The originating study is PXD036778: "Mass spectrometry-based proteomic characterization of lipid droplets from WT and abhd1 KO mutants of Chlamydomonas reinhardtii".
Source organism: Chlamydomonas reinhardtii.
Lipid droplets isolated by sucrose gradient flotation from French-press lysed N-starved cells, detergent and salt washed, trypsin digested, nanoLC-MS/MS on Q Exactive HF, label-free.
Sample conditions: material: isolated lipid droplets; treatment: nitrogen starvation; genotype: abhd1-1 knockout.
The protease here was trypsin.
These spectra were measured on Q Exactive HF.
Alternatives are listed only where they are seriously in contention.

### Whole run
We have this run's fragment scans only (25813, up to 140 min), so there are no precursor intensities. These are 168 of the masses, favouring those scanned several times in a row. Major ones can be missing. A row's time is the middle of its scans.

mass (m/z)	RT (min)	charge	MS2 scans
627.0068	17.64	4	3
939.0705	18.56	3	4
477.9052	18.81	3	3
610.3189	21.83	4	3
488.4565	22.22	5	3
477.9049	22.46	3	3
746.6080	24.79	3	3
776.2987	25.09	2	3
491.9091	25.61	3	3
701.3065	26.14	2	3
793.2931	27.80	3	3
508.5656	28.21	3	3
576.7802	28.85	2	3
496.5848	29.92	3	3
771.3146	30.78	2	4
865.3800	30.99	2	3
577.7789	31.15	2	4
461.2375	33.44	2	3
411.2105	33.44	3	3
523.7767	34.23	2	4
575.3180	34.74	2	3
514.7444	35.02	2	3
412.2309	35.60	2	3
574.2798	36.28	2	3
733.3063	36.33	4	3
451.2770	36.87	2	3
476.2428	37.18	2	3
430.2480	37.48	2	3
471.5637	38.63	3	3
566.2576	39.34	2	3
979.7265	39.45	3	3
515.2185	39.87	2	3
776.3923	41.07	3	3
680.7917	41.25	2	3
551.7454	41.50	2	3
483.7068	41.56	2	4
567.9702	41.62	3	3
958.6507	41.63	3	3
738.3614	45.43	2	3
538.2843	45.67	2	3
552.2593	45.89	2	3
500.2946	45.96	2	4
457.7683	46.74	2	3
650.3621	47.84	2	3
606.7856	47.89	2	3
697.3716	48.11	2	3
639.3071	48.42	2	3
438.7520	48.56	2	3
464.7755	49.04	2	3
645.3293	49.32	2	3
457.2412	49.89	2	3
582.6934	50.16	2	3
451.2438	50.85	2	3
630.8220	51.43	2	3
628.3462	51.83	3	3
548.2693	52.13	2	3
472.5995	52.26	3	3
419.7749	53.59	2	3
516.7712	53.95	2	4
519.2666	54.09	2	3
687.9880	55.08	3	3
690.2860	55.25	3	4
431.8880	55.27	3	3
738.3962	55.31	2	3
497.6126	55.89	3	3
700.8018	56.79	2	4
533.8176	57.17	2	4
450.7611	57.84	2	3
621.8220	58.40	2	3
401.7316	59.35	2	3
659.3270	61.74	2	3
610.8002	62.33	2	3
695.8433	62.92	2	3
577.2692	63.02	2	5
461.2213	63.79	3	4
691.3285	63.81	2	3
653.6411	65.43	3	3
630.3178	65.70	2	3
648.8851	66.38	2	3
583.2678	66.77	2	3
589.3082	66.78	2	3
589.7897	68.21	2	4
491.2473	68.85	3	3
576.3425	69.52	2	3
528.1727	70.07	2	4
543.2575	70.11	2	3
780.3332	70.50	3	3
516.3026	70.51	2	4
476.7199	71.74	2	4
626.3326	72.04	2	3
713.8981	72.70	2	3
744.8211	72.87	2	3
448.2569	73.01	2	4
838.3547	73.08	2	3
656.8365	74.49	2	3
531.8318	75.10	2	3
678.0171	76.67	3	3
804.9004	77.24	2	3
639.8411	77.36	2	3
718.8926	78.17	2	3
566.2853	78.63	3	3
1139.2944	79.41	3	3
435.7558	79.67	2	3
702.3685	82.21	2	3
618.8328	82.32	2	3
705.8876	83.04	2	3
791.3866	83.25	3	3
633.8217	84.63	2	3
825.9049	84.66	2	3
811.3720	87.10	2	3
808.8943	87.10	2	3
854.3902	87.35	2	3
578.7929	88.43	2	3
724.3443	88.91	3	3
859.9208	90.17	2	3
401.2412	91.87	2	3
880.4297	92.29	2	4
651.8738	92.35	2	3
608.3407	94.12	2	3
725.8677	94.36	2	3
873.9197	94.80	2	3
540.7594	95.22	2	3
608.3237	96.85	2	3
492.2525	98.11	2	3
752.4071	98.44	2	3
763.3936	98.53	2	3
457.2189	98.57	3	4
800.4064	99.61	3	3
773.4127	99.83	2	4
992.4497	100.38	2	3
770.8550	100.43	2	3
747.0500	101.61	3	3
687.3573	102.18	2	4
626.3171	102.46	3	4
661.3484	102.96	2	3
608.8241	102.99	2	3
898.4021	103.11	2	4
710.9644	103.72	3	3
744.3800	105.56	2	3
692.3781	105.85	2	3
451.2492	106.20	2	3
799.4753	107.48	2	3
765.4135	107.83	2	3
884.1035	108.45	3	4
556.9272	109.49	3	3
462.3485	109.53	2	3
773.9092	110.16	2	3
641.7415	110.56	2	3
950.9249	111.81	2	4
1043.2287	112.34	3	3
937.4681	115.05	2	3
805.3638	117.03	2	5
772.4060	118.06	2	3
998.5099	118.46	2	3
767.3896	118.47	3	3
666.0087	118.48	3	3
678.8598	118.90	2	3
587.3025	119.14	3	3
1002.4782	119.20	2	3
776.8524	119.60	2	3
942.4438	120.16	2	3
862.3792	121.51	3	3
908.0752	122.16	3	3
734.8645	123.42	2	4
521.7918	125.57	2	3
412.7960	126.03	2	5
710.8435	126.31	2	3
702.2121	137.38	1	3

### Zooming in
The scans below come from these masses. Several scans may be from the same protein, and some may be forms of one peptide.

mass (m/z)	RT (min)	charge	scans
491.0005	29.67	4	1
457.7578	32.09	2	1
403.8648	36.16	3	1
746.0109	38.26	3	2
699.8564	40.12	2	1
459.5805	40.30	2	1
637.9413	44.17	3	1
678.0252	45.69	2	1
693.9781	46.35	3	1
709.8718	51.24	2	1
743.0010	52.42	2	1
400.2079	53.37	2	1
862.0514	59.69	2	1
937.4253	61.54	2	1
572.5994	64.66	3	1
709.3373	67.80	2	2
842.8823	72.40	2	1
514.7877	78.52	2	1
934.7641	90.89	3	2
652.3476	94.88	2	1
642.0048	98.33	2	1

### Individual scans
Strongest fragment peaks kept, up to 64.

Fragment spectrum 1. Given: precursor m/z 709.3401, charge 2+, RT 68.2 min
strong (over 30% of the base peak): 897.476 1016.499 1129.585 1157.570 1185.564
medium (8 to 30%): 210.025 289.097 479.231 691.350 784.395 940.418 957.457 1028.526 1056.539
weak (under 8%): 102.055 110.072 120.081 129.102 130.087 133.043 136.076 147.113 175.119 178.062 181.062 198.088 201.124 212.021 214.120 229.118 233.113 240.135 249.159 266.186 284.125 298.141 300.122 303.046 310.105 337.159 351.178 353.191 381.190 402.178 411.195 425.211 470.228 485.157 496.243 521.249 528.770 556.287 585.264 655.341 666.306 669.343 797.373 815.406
Proposed peptides:
- C[+57.0215]QLGDRLNVEVD, 0.70
Labelled peaks: immonium E (102.055); a1 (133.043); int. VE-28 (201.124); int. NV (214.120); int. VE (229.118); y2 (233.113); b2 (289.097); b3 (402.178); b8-18(2+) (470.228); b8(2+) (479.231); b9(2+) (528.770); y10-18(2+) (556.287); b8 (957.457); y9 (1016.499); y10 (1129.585); a10 (1157.570); b10 (1185.564)

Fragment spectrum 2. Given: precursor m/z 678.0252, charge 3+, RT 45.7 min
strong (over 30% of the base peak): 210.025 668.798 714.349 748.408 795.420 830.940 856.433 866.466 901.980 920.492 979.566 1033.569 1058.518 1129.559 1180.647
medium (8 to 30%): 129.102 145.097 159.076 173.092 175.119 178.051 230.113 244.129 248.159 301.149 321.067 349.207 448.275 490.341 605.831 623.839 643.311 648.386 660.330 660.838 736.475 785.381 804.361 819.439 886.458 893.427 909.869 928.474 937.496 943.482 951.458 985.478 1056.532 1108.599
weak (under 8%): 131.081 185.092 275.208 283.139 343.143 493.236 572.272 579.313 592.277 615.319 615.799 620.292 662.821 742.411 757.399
Proposed peptides:
- SAAAAAGRTQEAAEVTVVTTK, 0.99
Source protein: Glycosyltransferase subfamily 4-like N-terminal domain-containing protein (CHLRE_12g516550v5, A0A2K3D3T2)
Labelled peaks: y1-18 (129.102); a2 (131.081); b2 (159.076); b3 (230.113); y2 (248.159); b4-18 (283.139); b4 (301.149); y3 (349.207); y4 (448.275); b14(2+) (643.311); y6 (648.386); b9 (757.399); y15(2+) (795.420); y16(2+) (830.940); y17(2+) (866.466); y18(2+) (901.980); y19(2+) (937.496); b20(2+) (943.482)

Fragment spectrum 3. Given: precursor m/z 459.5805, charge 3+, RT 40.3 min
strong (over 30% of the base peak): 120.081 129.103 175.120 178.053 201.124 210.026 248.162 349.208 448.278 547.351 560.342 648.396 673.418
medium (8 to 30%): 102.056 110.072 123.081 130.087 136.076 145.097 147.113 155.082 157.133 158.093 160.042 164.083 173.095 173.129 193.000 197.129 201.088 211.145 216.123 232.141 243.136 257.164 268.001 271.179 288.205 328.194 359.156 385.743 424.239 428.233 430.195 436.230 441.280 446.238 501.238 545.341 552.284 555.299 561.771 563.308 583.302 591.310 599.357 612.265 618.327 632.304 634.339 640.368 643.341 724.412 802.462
Compared with scan 2, the neutral mass is about 655.33 Da lighter. The peaks in common include that scan's y2, y3, y4 and y6.
Proposed peptides:
- TQEAAEVTVVTTK, 0.99
Source protein: Glycosyltransferase subfamily 4-like N-terminal domain-containing protein (CHLRE_12g516550v5, A0A2K3D3T2)
Labelled peaks: immonium E (102.056); y1-18 (129.103); y1-17 (130.087); y1 (147.113); y2 (248.162); y3 (349.208); b3 (359.156); b4 (430.195); y4 (448.278); b5 (501.238); y5 (547.351); b6-18 (612.265); y6 (648.396)

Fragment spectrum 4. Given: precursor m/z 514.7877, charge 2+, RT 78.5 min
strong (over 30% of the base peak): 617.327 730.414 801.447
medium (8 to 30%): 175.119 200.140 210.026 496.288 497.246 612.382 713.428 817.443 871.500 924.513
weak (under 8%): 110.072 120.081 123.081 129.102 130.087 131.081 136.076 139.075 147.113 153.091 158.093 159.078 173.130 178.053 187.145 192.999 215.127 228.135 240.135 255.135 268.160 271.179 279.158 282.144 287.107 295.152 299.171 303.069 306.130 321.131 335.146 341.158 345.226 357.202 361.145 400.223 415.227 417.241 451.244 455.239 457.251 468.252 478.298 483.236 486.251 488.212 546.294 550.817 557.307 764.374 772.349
Proposed peptides:
- NLALAELER, 0.90
Source protein: DUF7906 domain-containing protein (CHLRE_02g081650v5, A0A2K3E0N2)
Labelled peaks: y1-17 (158.093); y1 (175.119); a2 (200.140); b2 (228.135); a3 (271.179); b3-17 (282.144); b3 (299.171); y6-17(2+) (357.202); y3-17 (400.223); y3 (417.241); y4 (546.294); y5 (617.327); y6 (730.414); y7 (801.447)

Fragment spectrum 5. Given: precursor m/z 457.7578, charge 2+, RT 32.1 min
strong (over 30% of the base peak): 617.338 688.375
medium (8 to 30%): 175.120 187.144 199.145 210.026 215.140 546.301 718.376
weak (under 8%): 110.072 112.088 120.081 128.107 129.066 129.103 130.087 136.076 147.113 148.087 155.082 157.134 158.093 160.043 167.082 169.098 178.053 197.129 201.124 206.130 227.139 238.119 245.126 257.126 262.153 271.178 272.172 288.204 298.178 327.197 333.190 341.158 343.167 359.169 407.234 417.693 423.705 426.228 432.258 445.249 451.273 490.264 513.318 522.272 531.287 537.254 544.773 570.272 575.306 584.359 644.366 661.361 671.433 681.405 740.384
Proposed peptides:
- [+42.0106]-ALAANVASR, 0.85
Source protein: Glycosyltransferase subfamily 4-like N-terminal domain-containing protein (CHLRE_12g516550v5, A0A2K3D3T2)
Labelled peaks: immonium R-17 (112.088); y1-17 (158.093); y1 (175.120); a2 (199.145); b2 (227.139); y2-17 (245.126); int. AAN (257.126); y2 (262.153); b3 (298.178); y3 (333.190); y4 (432.258); y5 (546.301); y6 (617.338); y7 (688.375)

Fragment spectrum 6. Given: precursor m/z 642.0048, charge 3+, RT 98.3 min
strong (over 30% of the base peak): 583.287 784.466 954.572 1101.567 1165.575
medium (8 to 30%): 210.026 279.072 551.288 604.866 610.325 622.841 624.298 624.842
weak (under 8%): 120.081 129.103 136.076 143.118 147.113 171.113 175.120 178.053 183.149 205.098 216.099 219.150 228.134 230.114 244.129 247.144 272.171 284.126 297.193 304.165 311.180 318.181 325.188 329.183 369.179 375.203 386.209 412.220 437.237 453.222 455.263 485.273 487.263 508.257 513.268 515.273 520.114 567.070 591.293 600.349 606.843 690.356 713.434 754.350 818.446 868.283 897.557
Proposed peptides:
- IGFVAGTIPADKVM[+15.9949]GFER, 0.90
Source protein: V-type proton ATPase subunit a (CHLRE_09g402500v5, A8J1K0)
Labelled peaks: immonium F (120.081); a2 (143.118); b2 (171.113); y1 (175.120); int. VAG (228.134); int. AGT (230.114); int. PAD (284.126); y2 (304.165); b3 (318.181); int. GFVA (375.203); int. PADK (412.220); y4 (508.257); y10-64(2+) (551.288); y10(2+) (583.287); y5-64 (591.293); y12(2+) (690.356); y6 (754.350); y10-64 (1101.567); y10 (1165.575)
Probable second peptide in the scan: TNIGIALITNPR/2 at m/z 641.88, with b2 (216.099); y2 (272.171); b3 (329.183); y4 (487.263); y5 (600.349); y6 (713.434); y7 (784.466); y8 (897.557); y9 (954.572)

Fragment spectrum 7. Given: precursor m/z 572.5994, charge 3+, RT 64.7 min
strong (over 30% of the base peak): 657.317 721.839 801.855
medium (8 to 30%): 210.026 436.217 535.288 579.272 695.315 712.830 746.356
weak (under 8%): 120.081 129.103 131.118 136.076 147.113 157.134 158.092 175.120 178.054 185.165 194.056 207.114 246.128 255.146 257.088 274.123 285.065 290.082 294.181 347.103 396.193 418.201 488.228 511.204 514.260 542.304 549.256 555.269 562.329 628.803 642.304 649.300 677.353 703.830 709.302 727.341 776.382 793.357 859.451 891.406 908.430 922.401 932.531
Proposed peptides: no confident match

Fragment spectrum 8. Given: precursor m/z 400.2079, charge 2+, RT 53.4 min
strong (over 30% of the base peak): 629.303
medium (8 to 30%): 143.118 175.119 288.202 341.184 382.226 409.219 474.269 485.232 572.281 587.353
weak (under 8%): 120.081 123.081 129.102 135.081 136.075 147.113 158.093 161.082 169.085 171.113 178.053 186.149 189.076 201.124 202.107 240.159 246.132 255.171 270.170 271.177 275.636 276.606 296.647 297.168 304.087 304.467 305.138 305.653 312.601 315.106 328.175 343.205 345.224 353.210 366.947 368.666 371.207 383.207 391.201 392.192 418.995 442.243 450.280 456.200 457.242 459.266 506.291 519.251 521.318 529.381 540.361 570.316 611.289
Proposed peptides:
- GLGYFSR, 0.90
Source protein: ATP synthase subunit a, chloroplastic (atpI, O63075)
Labelled peaks: immonium F (120.081); immonium Y (136.075); a2 (143.118); y1-17 (158.093); b2 (171.113); y1 (175.119); b4 (391.201); y3-17 (392.192); y3 (409.219); y4 (572.281); y5-18 (611.289); y5 (629.303)

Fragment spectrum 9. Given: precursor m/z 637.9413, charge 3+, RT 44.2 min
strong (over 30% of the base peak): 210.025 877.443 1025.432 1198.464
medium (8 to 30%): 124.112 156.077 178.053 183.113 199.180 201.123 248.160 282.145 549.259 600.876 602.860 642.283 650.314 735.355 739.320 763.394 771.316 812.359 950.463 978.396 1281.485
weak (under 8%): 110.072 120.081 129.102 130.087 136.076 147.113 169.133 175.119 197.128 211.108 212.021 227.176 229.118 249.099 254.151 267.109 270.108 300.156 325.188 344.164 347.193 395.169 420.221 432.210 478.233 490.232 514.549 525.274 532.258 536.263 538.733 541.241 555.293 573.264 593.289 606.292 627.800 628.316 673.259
Proposed peptides:
- EVAAPVM[+15.9949]GYGAGETEQQH with a sodium ion in place of a proton (+21.982 Da) (unlocalised), 0.90
Source protein: Glycosyltransferase subfamily 4-like N-terminal domain-containing protein (CHLRE_12g516550v5, A0A2K3D3T2)
Labelled peaks: immonium H (110.072); immonium Y (136.076); y1 (156.077); a2 (201.123); b2-18 (211.108); b2 (229.118); y2-17 (267.109); b3-18 (282.145); b3 (300.156); int. PVM[+15.9949] (344.164); y3-17 (395.169); y4 (541.241); y5 (642.283); y12(2+) (673.259); y14-64(2+) (739.320); y14(2+) (771.316); y9 (978.396); y11 (1198.464)

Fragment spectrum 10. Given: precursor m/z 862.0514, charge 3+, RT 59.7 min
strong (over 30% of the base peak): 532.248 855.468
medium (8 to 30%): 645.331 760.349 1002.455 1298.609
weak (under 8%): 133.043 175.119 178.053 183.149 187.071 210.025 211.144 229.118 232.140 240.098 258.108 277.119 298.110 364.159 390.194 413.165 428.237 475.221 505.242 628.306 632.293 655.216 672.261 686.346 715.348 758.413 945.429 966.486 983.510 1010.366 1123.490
Proposed peptides:
- EGAPEGEGDNAGAEGEEQPLLGGGEGR with an M+2 precursor, 0.85
Source protein: Uncharacterized protein (CHLRE_12g527650v5, A0A2K3D4K4)
Labelled peaks: y1 (175.119); int. PL-28 (183.149); b2 (187.071); int. PL (211.144); y2 (232.140); b3-18 (240.098); b3 (258.108); int. PEGE (413.165); y9(2+) (428.237); y5 (475.221); y6 (532.248); y7-17 (628.306); y7 (645.331); y8 (758.413); y9 (855.468); y10-17 (966.486); b11-17 (1010.366)

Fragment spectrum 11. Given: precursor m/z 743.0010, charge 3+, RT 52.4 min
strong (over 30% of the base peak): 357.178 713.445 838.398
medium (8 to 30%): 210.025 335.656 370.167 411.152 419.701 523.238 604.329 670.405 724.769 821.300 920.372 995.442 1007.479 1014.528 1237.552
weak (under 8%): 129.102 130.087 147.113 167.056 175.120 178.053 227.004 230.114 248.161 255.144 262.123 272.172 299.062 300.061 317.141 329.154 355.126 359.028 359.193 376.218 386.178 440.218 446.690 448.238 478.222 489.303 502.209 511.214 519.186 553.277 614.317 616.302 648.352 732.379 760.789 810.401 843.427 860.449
Proposed peptides:
- RGDGHFC[+47.9847]VTQAM[+15.9949]QQDLQTK, 0.90
Source protein: Glycosyltransferase subfamily 4-like N-terminal domain-containing protein (CHLRE_12g516550v5, A0A2K3D3T2)
Labelled peaks: y1-18 (129.102); y1-17 (130.087); y1 (147.113); y2 (248.161); b5(2+) (262.123); b3 (329.154); b6(2+) (335.656); int. QDL (357.178); y3-17 (359.193); y3 (376.218); b4 (386.178); b7(2+) (411.152); y4 (489.303); b9-18(2+) (502.209); b9(2+) (511.214); int. M[+15.9949]QQD (519.186); b5 (523.238); y5 (604.329); y6 (732.379); b7 (821.300); y7-17 (843.427); y7 (860.449); b8 (920.372); y8 (1007.479); y9-64 (1014.528)

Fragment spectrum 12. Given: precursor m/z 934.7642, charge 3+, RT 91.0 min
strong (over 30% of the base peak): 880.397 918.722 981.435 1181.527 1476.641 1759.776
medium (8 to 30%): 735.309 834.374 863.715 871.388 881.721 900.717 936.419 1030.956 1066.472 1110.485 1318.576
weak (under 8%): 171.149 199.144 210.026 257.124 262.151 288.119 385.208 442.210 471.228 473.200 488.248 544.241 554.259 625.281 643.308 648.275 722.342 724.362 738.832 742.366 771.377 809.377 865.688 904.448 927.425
Proposed peptides:
- VVADTGQAVSDPWGTHAEFVSC[+57.0215]PESR, 0.99
Source protein: Enoyl reductase (ER) domain-containing protein (CHLRE_06g297400v5, A0A2K3DQP6)
Labelled peaks: a2 (171.149); b2 (199.144); int. GQA (257.124); y2 (262.151); int. ADT (288.119); b4 (385.208); int. PWGT (442.210); y4-17 (471.228); y4 (488.248); y5 (648.275); b8-18 (724.362); y6 (735.309); y13(2+) (738.832); b8 (742.366); y7 (834.374); y15-18(2+) (871.388); y15(2+) (880.397); y8 (981.435); y18(2+) (1030.956); y19(2+) (1066.472); y9 (1110.485); y10 (1181.527); y11 (1318.576); y13 (1476.641); y15 (1759.776)

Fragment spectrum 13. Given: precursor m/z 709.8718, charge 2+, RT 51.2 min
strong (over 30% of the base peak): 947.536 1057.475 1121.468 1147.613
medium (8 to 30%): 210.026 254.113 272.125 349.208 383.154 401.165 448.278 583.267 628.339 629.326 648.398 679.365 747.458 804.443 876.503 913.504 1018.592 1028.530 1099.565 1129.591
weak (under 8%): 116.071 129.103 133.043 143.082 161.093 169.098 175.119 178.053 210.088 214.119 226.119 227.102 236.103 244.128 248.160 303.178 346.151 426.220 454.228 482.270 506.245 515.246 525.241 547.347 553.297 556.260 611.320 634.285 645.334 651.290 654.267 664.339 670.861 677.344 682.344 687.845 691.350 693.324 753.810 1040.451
Relative to scan 3, the neutral mass is about 42.01 Da heavier. Recurring here: that scan's y2, y3, y4, y5 and y6. Shifted by that mass: scan 3's b3 to 401.165.
Proposed peptides:
- [+42.0106]-TQEAAEVTVVTTK, 0.80
Source protein: Glycosyltransferase subfamily 4-like N-terminal domain-containing protein (CHLRE_12g516550v5, A0A2K3D3T2), if the peptide is right
Labelled peaks: a1 (116.071); y1-18 (129.103); int. AA (143.082); a2 (244.128); y2 (248.160); b2-18 (254.113); b2 (272.125); y3 (349.208); b3-18 (383.154); b3 (401.165); y4 (448.278); y5 (547.347); y12-18(2+) (629.326); y6 (648.398); b6-18 (654.267); y7 (747.458); y8 (876.503); y9 (947.536); y10 (1018.592); y11-18 (1129.591); y11 (1147.613)

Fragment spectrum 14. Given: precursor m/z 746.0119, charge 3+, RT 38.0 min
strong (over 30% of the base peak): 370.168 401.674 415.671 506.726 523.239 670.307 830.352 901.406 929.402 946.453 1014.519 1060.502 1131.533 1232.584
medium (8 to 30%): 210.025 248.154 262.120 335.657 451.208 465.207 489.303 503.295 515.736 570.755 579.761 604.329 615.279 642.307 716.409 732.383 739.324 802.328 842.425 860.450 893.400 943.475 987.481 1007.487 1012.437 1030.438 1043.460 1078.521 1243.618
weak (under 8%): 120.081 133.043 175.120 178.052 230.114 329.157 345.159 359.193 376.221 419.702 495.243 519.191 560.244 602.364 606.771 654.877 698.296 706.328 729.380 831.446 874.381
Compared with scan 11, this peptide measures about 9.03 Da heavier. Shared peaks include that scan's b5(2+), b6(2+), y3, y4, y5, y6, y7 and y8. Moved by the same mass, divided by the ion's charge: scan 11's b7(2+) to 415.671, b8 to 929.402, b9(2+) to 515.736.
Proposed peptides:
- RGDGHFC[+57.0215]VTQAM[+15.9949]QQDLQTK, 0.99
Source protein: Glycosyltransferase subfamily 4-like N-terminal domain-containing protein (CHLRE_12g516550v5, A0A2K3D3T2)
Labelled peaks: immonium F (120.081); immonium C(cam) (133.043); int. TQ (230.114); b5(2+) (262.120); b3 (329.157); b6(2+) (335.657); y3-17 (359.193); y3 (376.221); b7(2+) (415.671); b8(2+) (465.207); y4 (489.303); y8-18(2+) (495.243); b9-18(2+) (506.726); b9(2+) (515.736); int. M[+15.9949]QQD (519.191); b5 (523.239); b10-18(2+) (570.755); b10(2+) (579.761); y5 (604.329); b11-17(2+) (606.771); b11(2+) (615.279); a6 (642.307); b6 (670.307); y6 (732.383); y7 (860.450); b15(2+) (874.381); a8 (901.406); b8 (929.402); y8 (1007.487); b9-18 (1012.437); y9-64 (1014.519); y9-18 (1060.502); y9 (1078.521)

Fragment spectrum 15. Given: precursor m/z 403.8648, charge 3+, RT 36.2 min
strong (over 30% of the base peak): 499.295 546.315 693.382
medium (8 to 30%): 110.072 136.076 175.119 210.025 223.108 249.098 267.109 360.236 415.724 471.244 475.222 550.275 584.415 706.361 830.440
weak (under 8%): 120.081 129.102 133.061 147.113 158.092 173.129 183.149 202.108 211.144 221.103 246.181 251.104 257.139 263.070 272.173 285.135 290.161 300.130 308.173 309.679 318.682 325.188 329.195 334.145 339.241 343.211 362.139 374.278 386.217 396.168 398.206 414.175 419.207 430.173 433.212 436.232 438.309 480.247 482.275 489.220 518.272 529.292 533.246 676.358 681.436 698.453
Proposed peptides:
- SYEHFWGKR, 0.99
Source protein: Glycosyltransferase subfamily 4-like N-terminal domain-containing protein (CHLRE_12g516550v5, A0A2K3D3T2)
Labelled peaks: immonium H (110.072); immonium F (120.081); immonium Y (136.076); y1-17 (158.092); y1 (175.119); a2 (223.108); int. EH-18 (249.098); b2 (251.104); int. HF-28 (257.139); int. EH (267.109); int. HF (285.135); y3-17 (343.211); y3 (360.236); b3-18 (362.139); int. EHF-18 (396.168); int. EHF (414.175); y6(2+) (415.724); int. YEH (430.173); y7-18(2+) (471.244); y7(2+) (480.247); y4-17 (529.292); y4 (546.315); y5-17 (676.358); y5 (693.382); y6 (830.440)

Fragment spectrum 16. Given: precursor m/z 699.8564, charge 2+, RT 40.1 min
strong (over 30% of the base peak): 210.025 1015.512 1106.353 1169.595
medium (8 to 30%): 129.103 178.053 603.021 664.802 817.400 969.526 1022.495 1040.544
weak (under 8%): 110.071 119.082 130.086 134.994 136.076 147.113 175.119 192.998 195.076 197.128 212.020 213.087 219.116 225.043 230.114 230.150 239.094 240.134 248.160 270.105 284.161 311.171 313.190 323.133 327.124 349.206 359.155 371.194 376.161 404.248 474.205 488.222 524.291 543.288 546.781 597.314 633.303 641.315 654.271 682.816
Against scan 3, this peptide measures about 21.98 Da heavier. Shared peaks include that scan's b3, y1, y2 and y3.
Proposed peptides:
- TQEAAEVTVVTTK plus a sodium ion in place of a proton (+21.982 Da), site not determined, 0.90
Source protein: Glycosyltransferase subfamily 4-like N-terminal domain-containing protein (CHLRE_12g516550v5, A0A2K3D3T2)
Labelled peaks: y1-18 (129.103); y1-17 (130.086); y1 (147.113); b2-17 (213.087); b2 (230.114); y2-18 (230.150); y2 (248.160); y3 (349.206); b3 (359.155); y9 (969.526); y10 (1040.544); y11 (1169.595)

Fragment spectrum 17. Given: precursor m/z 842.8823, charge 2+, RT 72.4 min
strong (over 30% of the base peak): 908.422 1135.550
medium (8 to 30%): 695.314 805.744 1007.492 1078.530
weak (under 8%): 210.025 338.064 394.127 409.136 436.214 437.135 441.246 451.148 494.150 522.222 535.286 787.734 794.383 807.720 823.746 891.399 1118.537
Proposed peptides:
- LC[+47.9847]EGVGAVNVC[+57.0215]VSSSR, 0.85
Labelled peaks: int. C[+47.9847]EG (338.064); b3 (394.127); y4 (436.214); int. C[+47.9847]EGV (437.135); b4 (451.148); y5 (535.286); y6 (695.314); y7 (794.383); y8 (908.422); y9 (1007.492); y10 (1078.530); y11 (1135.550)

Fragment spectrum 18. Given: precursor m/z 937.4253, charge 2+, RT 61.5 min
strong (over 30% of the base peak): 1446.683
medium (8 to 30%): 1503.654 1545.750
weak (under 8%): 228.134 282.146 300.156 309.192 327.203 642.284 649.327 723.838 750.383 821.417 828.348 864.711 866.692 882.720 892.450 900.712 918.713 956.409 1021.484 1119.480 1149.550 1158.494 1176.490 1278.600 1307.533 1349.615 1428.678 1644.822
Proposed peptides:
- EVAAPVMGYGAGETEQQH, 0.90
Source protein: Glycosyltransferase subfamily 4-like N-terminal domain-containing protein (CHLRE_12g516550v5, A0A2K3D3T2)
Labelled peaks: b3-18 (282.146); b3 (300.156); y5 (642.284); y7 (828.348); y9 (956.409); y10 (1119.480); y11 (1176.490); y12 (1307.533); y14 (1503.654)
Probable second peptide in the scan: QVVVPAEQEAATAASTSGR/2 at m/z 936.48, with b2 (228.134); b3 (327.203); y7 (649.327); y9 (821.417); y10 (892.450); y12 (1149.550); y13 (1278.600); y15 (1446.683); y16 (1545.750); y17 (1644.822)

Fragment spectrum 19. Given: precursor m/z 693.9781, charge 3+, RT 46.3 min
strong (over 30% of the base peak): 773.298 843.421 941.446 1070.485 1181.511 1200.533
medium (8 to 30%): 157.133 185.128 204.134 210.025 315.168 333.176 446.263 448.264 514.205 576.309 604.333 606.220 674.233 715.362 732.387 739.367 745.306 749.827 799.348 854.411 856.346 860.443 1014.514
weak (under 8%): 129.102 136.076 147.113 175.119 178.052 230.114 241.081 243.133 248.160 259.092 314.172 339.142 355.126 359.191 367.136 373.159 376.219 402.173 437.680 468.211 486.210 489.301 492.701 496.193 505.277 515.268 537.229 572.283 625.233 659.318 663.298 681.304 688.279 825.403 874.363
Relative to scan 14, this peptide measures about 156.10 Da lighter. Recurring here: that scan's y3, y4, y5, y6 and y7. Shifted by that mass, divided by the ion's charge: that scan's b5 to 367.136 (b4 here), b6 to 514.205 (b5 here), b8 to 773.298 (b7 here), b9(2+) to 437.680 (b8(2+) here), b11(2+) to 537.229 (b10(2+) here).
Proposed peptides:
- GDGHFC[+57.0215]VTQAM[+15.9949]QQDLQTK, 0.99
Source protein: Glycosyltransferase subfamily 4-like N-terminal domain-containing protein (CHLRE_12g516550v5, A0A2K3D3T2)
Labelled peaks: y1-18 (129.102); y1 (147.113); y2 (248.160); a4 (339.142); y3-17 (359.191); b4 (367.136); y3 (376.219); b8(2+) (437.680); a5 (486.210); y4 (489.301); b9-18(2+) (492.701); b5-18 (496.193); b5 (514.205); b10(2+) (537.229); y5 (604.333); b6 (674.233); y6-17 (715.362); y6 (732.387); a7 (745.306); b7 (773.298); y7-17 (843.421); b8-18 (856.346); y7 (860.443); b8 (874.363); y9-64 (1014.514)

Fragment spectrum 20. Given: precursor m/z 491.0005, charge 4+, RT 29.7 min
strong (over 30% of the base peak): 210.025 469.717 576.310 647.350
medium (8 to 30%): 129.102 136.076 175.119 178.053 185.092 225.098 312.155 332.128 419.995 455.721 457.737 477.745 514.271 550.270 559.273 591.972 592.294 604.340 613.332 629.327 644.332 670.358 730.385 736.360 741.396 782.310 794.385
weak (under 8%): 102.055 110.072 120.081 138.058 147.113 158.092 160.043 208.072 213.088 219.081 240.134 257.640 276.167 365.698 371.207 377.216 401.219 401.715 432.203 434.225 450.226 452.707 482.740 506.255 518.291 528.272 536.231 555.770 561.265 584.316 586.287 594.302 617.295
Proposed peptides:
- SHPDVVKAEEQAGVHTTR, 0.90
Source protein: Ketoreductase domain-containing protein (CHLRE_10g442200v5, A8II92)
Labelled peaks: immonium E (102.055); immonium H (110.072); y1-17 (158.092); y1 (175.119); b2 (225.098); y4(2+) (257.640); y2 (276.167); int. PDV (312.155); y7(2+) (371.207); y3 (377.216); b13(3+) (450.226); y4 (514.271); y10-17(2+) (555.770); y5 (613.332); b6-18 (617.295); y6 (670.358); y7 (741.396)

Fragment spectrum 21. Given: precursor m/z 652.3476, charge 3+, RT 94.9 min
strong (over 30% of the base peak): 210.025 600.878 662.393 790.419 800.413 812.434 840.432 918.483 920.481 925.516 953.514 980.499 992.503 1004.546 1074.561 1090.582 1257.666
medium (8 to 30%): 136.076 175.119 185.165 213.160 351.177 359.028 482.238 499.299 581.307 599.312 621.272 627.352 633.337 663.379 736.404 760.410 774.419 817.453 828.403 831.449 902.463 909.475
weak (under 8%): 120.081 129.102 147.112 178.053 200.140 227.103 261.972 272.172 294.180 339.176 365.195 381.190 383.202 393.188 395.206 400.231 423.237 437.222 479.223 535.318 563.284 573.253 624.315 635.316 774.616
Proposed peptides:
- GAGTAAAVVPELQYQVQPR, 0.99
Source protein: Uncharacterized protein (CHLRE_09g411300v5, A0A2K3DFL2)
Labelled peaks: immonium Y (136.076); y1 (175.119); y2 (272.172); y3-17 (383.202); y3 (400.231); b7-18 (482.238); y4 (499.299); b8-18 (581.307); b8 (599.312); y5 (627.352); y6 (790.419); y7 (918.483); y10 (1257.666)

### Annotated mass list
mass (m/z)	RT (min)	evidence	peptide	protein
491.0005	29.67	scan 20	SHPDVVKAEEQAGVHTTR	Ketoreductase domain-containing protein (A8II92)
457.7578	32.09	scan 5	[+42.0106]-ALAANVASR	Glycosyltransferase subfamily 4-like N-terminal domain-containing protein (A0A2K3D3T2)
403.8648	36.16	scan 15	SYEHFWGKR	Glycosyltransferase subfamily 4-like N-terminal domain-containing protein (A0A2K3D3T2)
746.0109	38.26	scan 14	RGDGHFC[+57.0215]VTQAM[+15.9949]QQDLQTK	Glycosyltransferase subfamily 4-like N-terminal domain-containing protein (A0A2K3D3T2)
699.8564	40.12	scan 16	TQEAAEVTVVTTK and a sodium ion in place of a proton (+21.982 Da), position not fixed by the fragments	Glycosyltransferase subfamily 4-like N-terminal domain-containing protein (A0A2K3D3T2)
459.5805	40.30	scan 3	TQEAAEVTVVTTK	Glycosyltransferase subfamily 4-like N-terminal domain-containing protein (A0A2K3D3T2)
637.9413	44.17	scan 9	EVAAPVM[+15.9949]GYGAGETEQQH plus a sodium ion in place of a proton (+21.982 Da), site not determined	Glycosyltransferase subfamily 4-like N-terminal domain-containing protein (A0A2K3D3T2)
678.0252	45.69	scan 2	SAAAAAGRTQEAAEVTVVTTK	Glycosyltransferase subfamily 4-like N-terminal domain-containing protein (A0A2K3D3T2)
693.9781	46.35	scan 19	GDGHFC[+57.0215]VTQAM[+15.9949]QQDLQTK	Glycosyltransferase subfamily 4-like N-terminal domain-containing protein (A0A2K3D3T2)
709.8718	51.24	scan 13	[+42.0106]-TQEAAEVTVVTTK (uncertain)	Glycosyltransferase subfamily 4-like N-terminal domain-containing protein (A0A2K3D3T2), if the peptide is right
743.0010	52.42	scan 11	RGDGHFC[+47.9847]VTQAM[+15.9949]QQDLQTK	Glycosyltransferase subfamily 4-like N-terminal domain-containing protein (A0A2K3D3T2)
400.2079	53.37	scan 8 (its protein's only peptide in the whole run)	GLGYFSR	atpI (rests on one peptide)
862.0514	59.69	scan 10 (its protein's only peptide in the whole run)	EGAPEGEGDNAGAEGEEQPLLGGGEGR with an M+2 precursor	Uncharacterized protein (A0A2K3D4K4) (rests on one peptide)
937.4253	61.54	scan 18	EVAAPVMGYGAGETEQQH	Glycosyltransferase subfamily 4-like N-terminal domain-containing protein (A0A2K3D3T2)
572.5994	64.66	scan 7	no label	-
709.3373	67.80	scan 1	C[+57.0215]QLGDRLNVEVD (uncertain)	-
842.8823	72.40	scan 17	LC[+47.9847]EGVGAVNVC[+57.0215]VSSSR	-
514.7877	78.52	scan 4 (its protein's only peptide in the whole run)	NLALAELER	DUF7906 domain-containing protein (A0A2K3E0N2) (rests on one peptide)
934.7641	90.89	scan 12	VVADTGQAVSDPWGTHAEFVSC[+57.0215]PESR	Enoyl reductase (ER) domain-containing protein (A0A2K3DQP6)
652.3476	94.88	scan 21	GAGTAAAVVPELQYQVQPR	Uncharacterized protein (A0A2K3DFL2)
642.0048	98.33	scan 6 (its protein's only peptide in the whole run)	IGFVAGTIPADKVM[+15.9949]GFER	V-type proton ATPase subunit a (A8J1K0) (rests on one peptide)

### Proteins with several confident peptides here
- Scans 2, 3, 5, 9, 11, 14, 15, 16, 18 and 19: 7 peptides of Glycosyltransferase subfamily 4-like N-terminal domain-containing protein (CHLRE_12g516550v5, A0A2K3D3T2). These scans cover residues 64-90, 138-158, 355-363 and 375-392 of its 392 residues. Scan 13 may belong here too.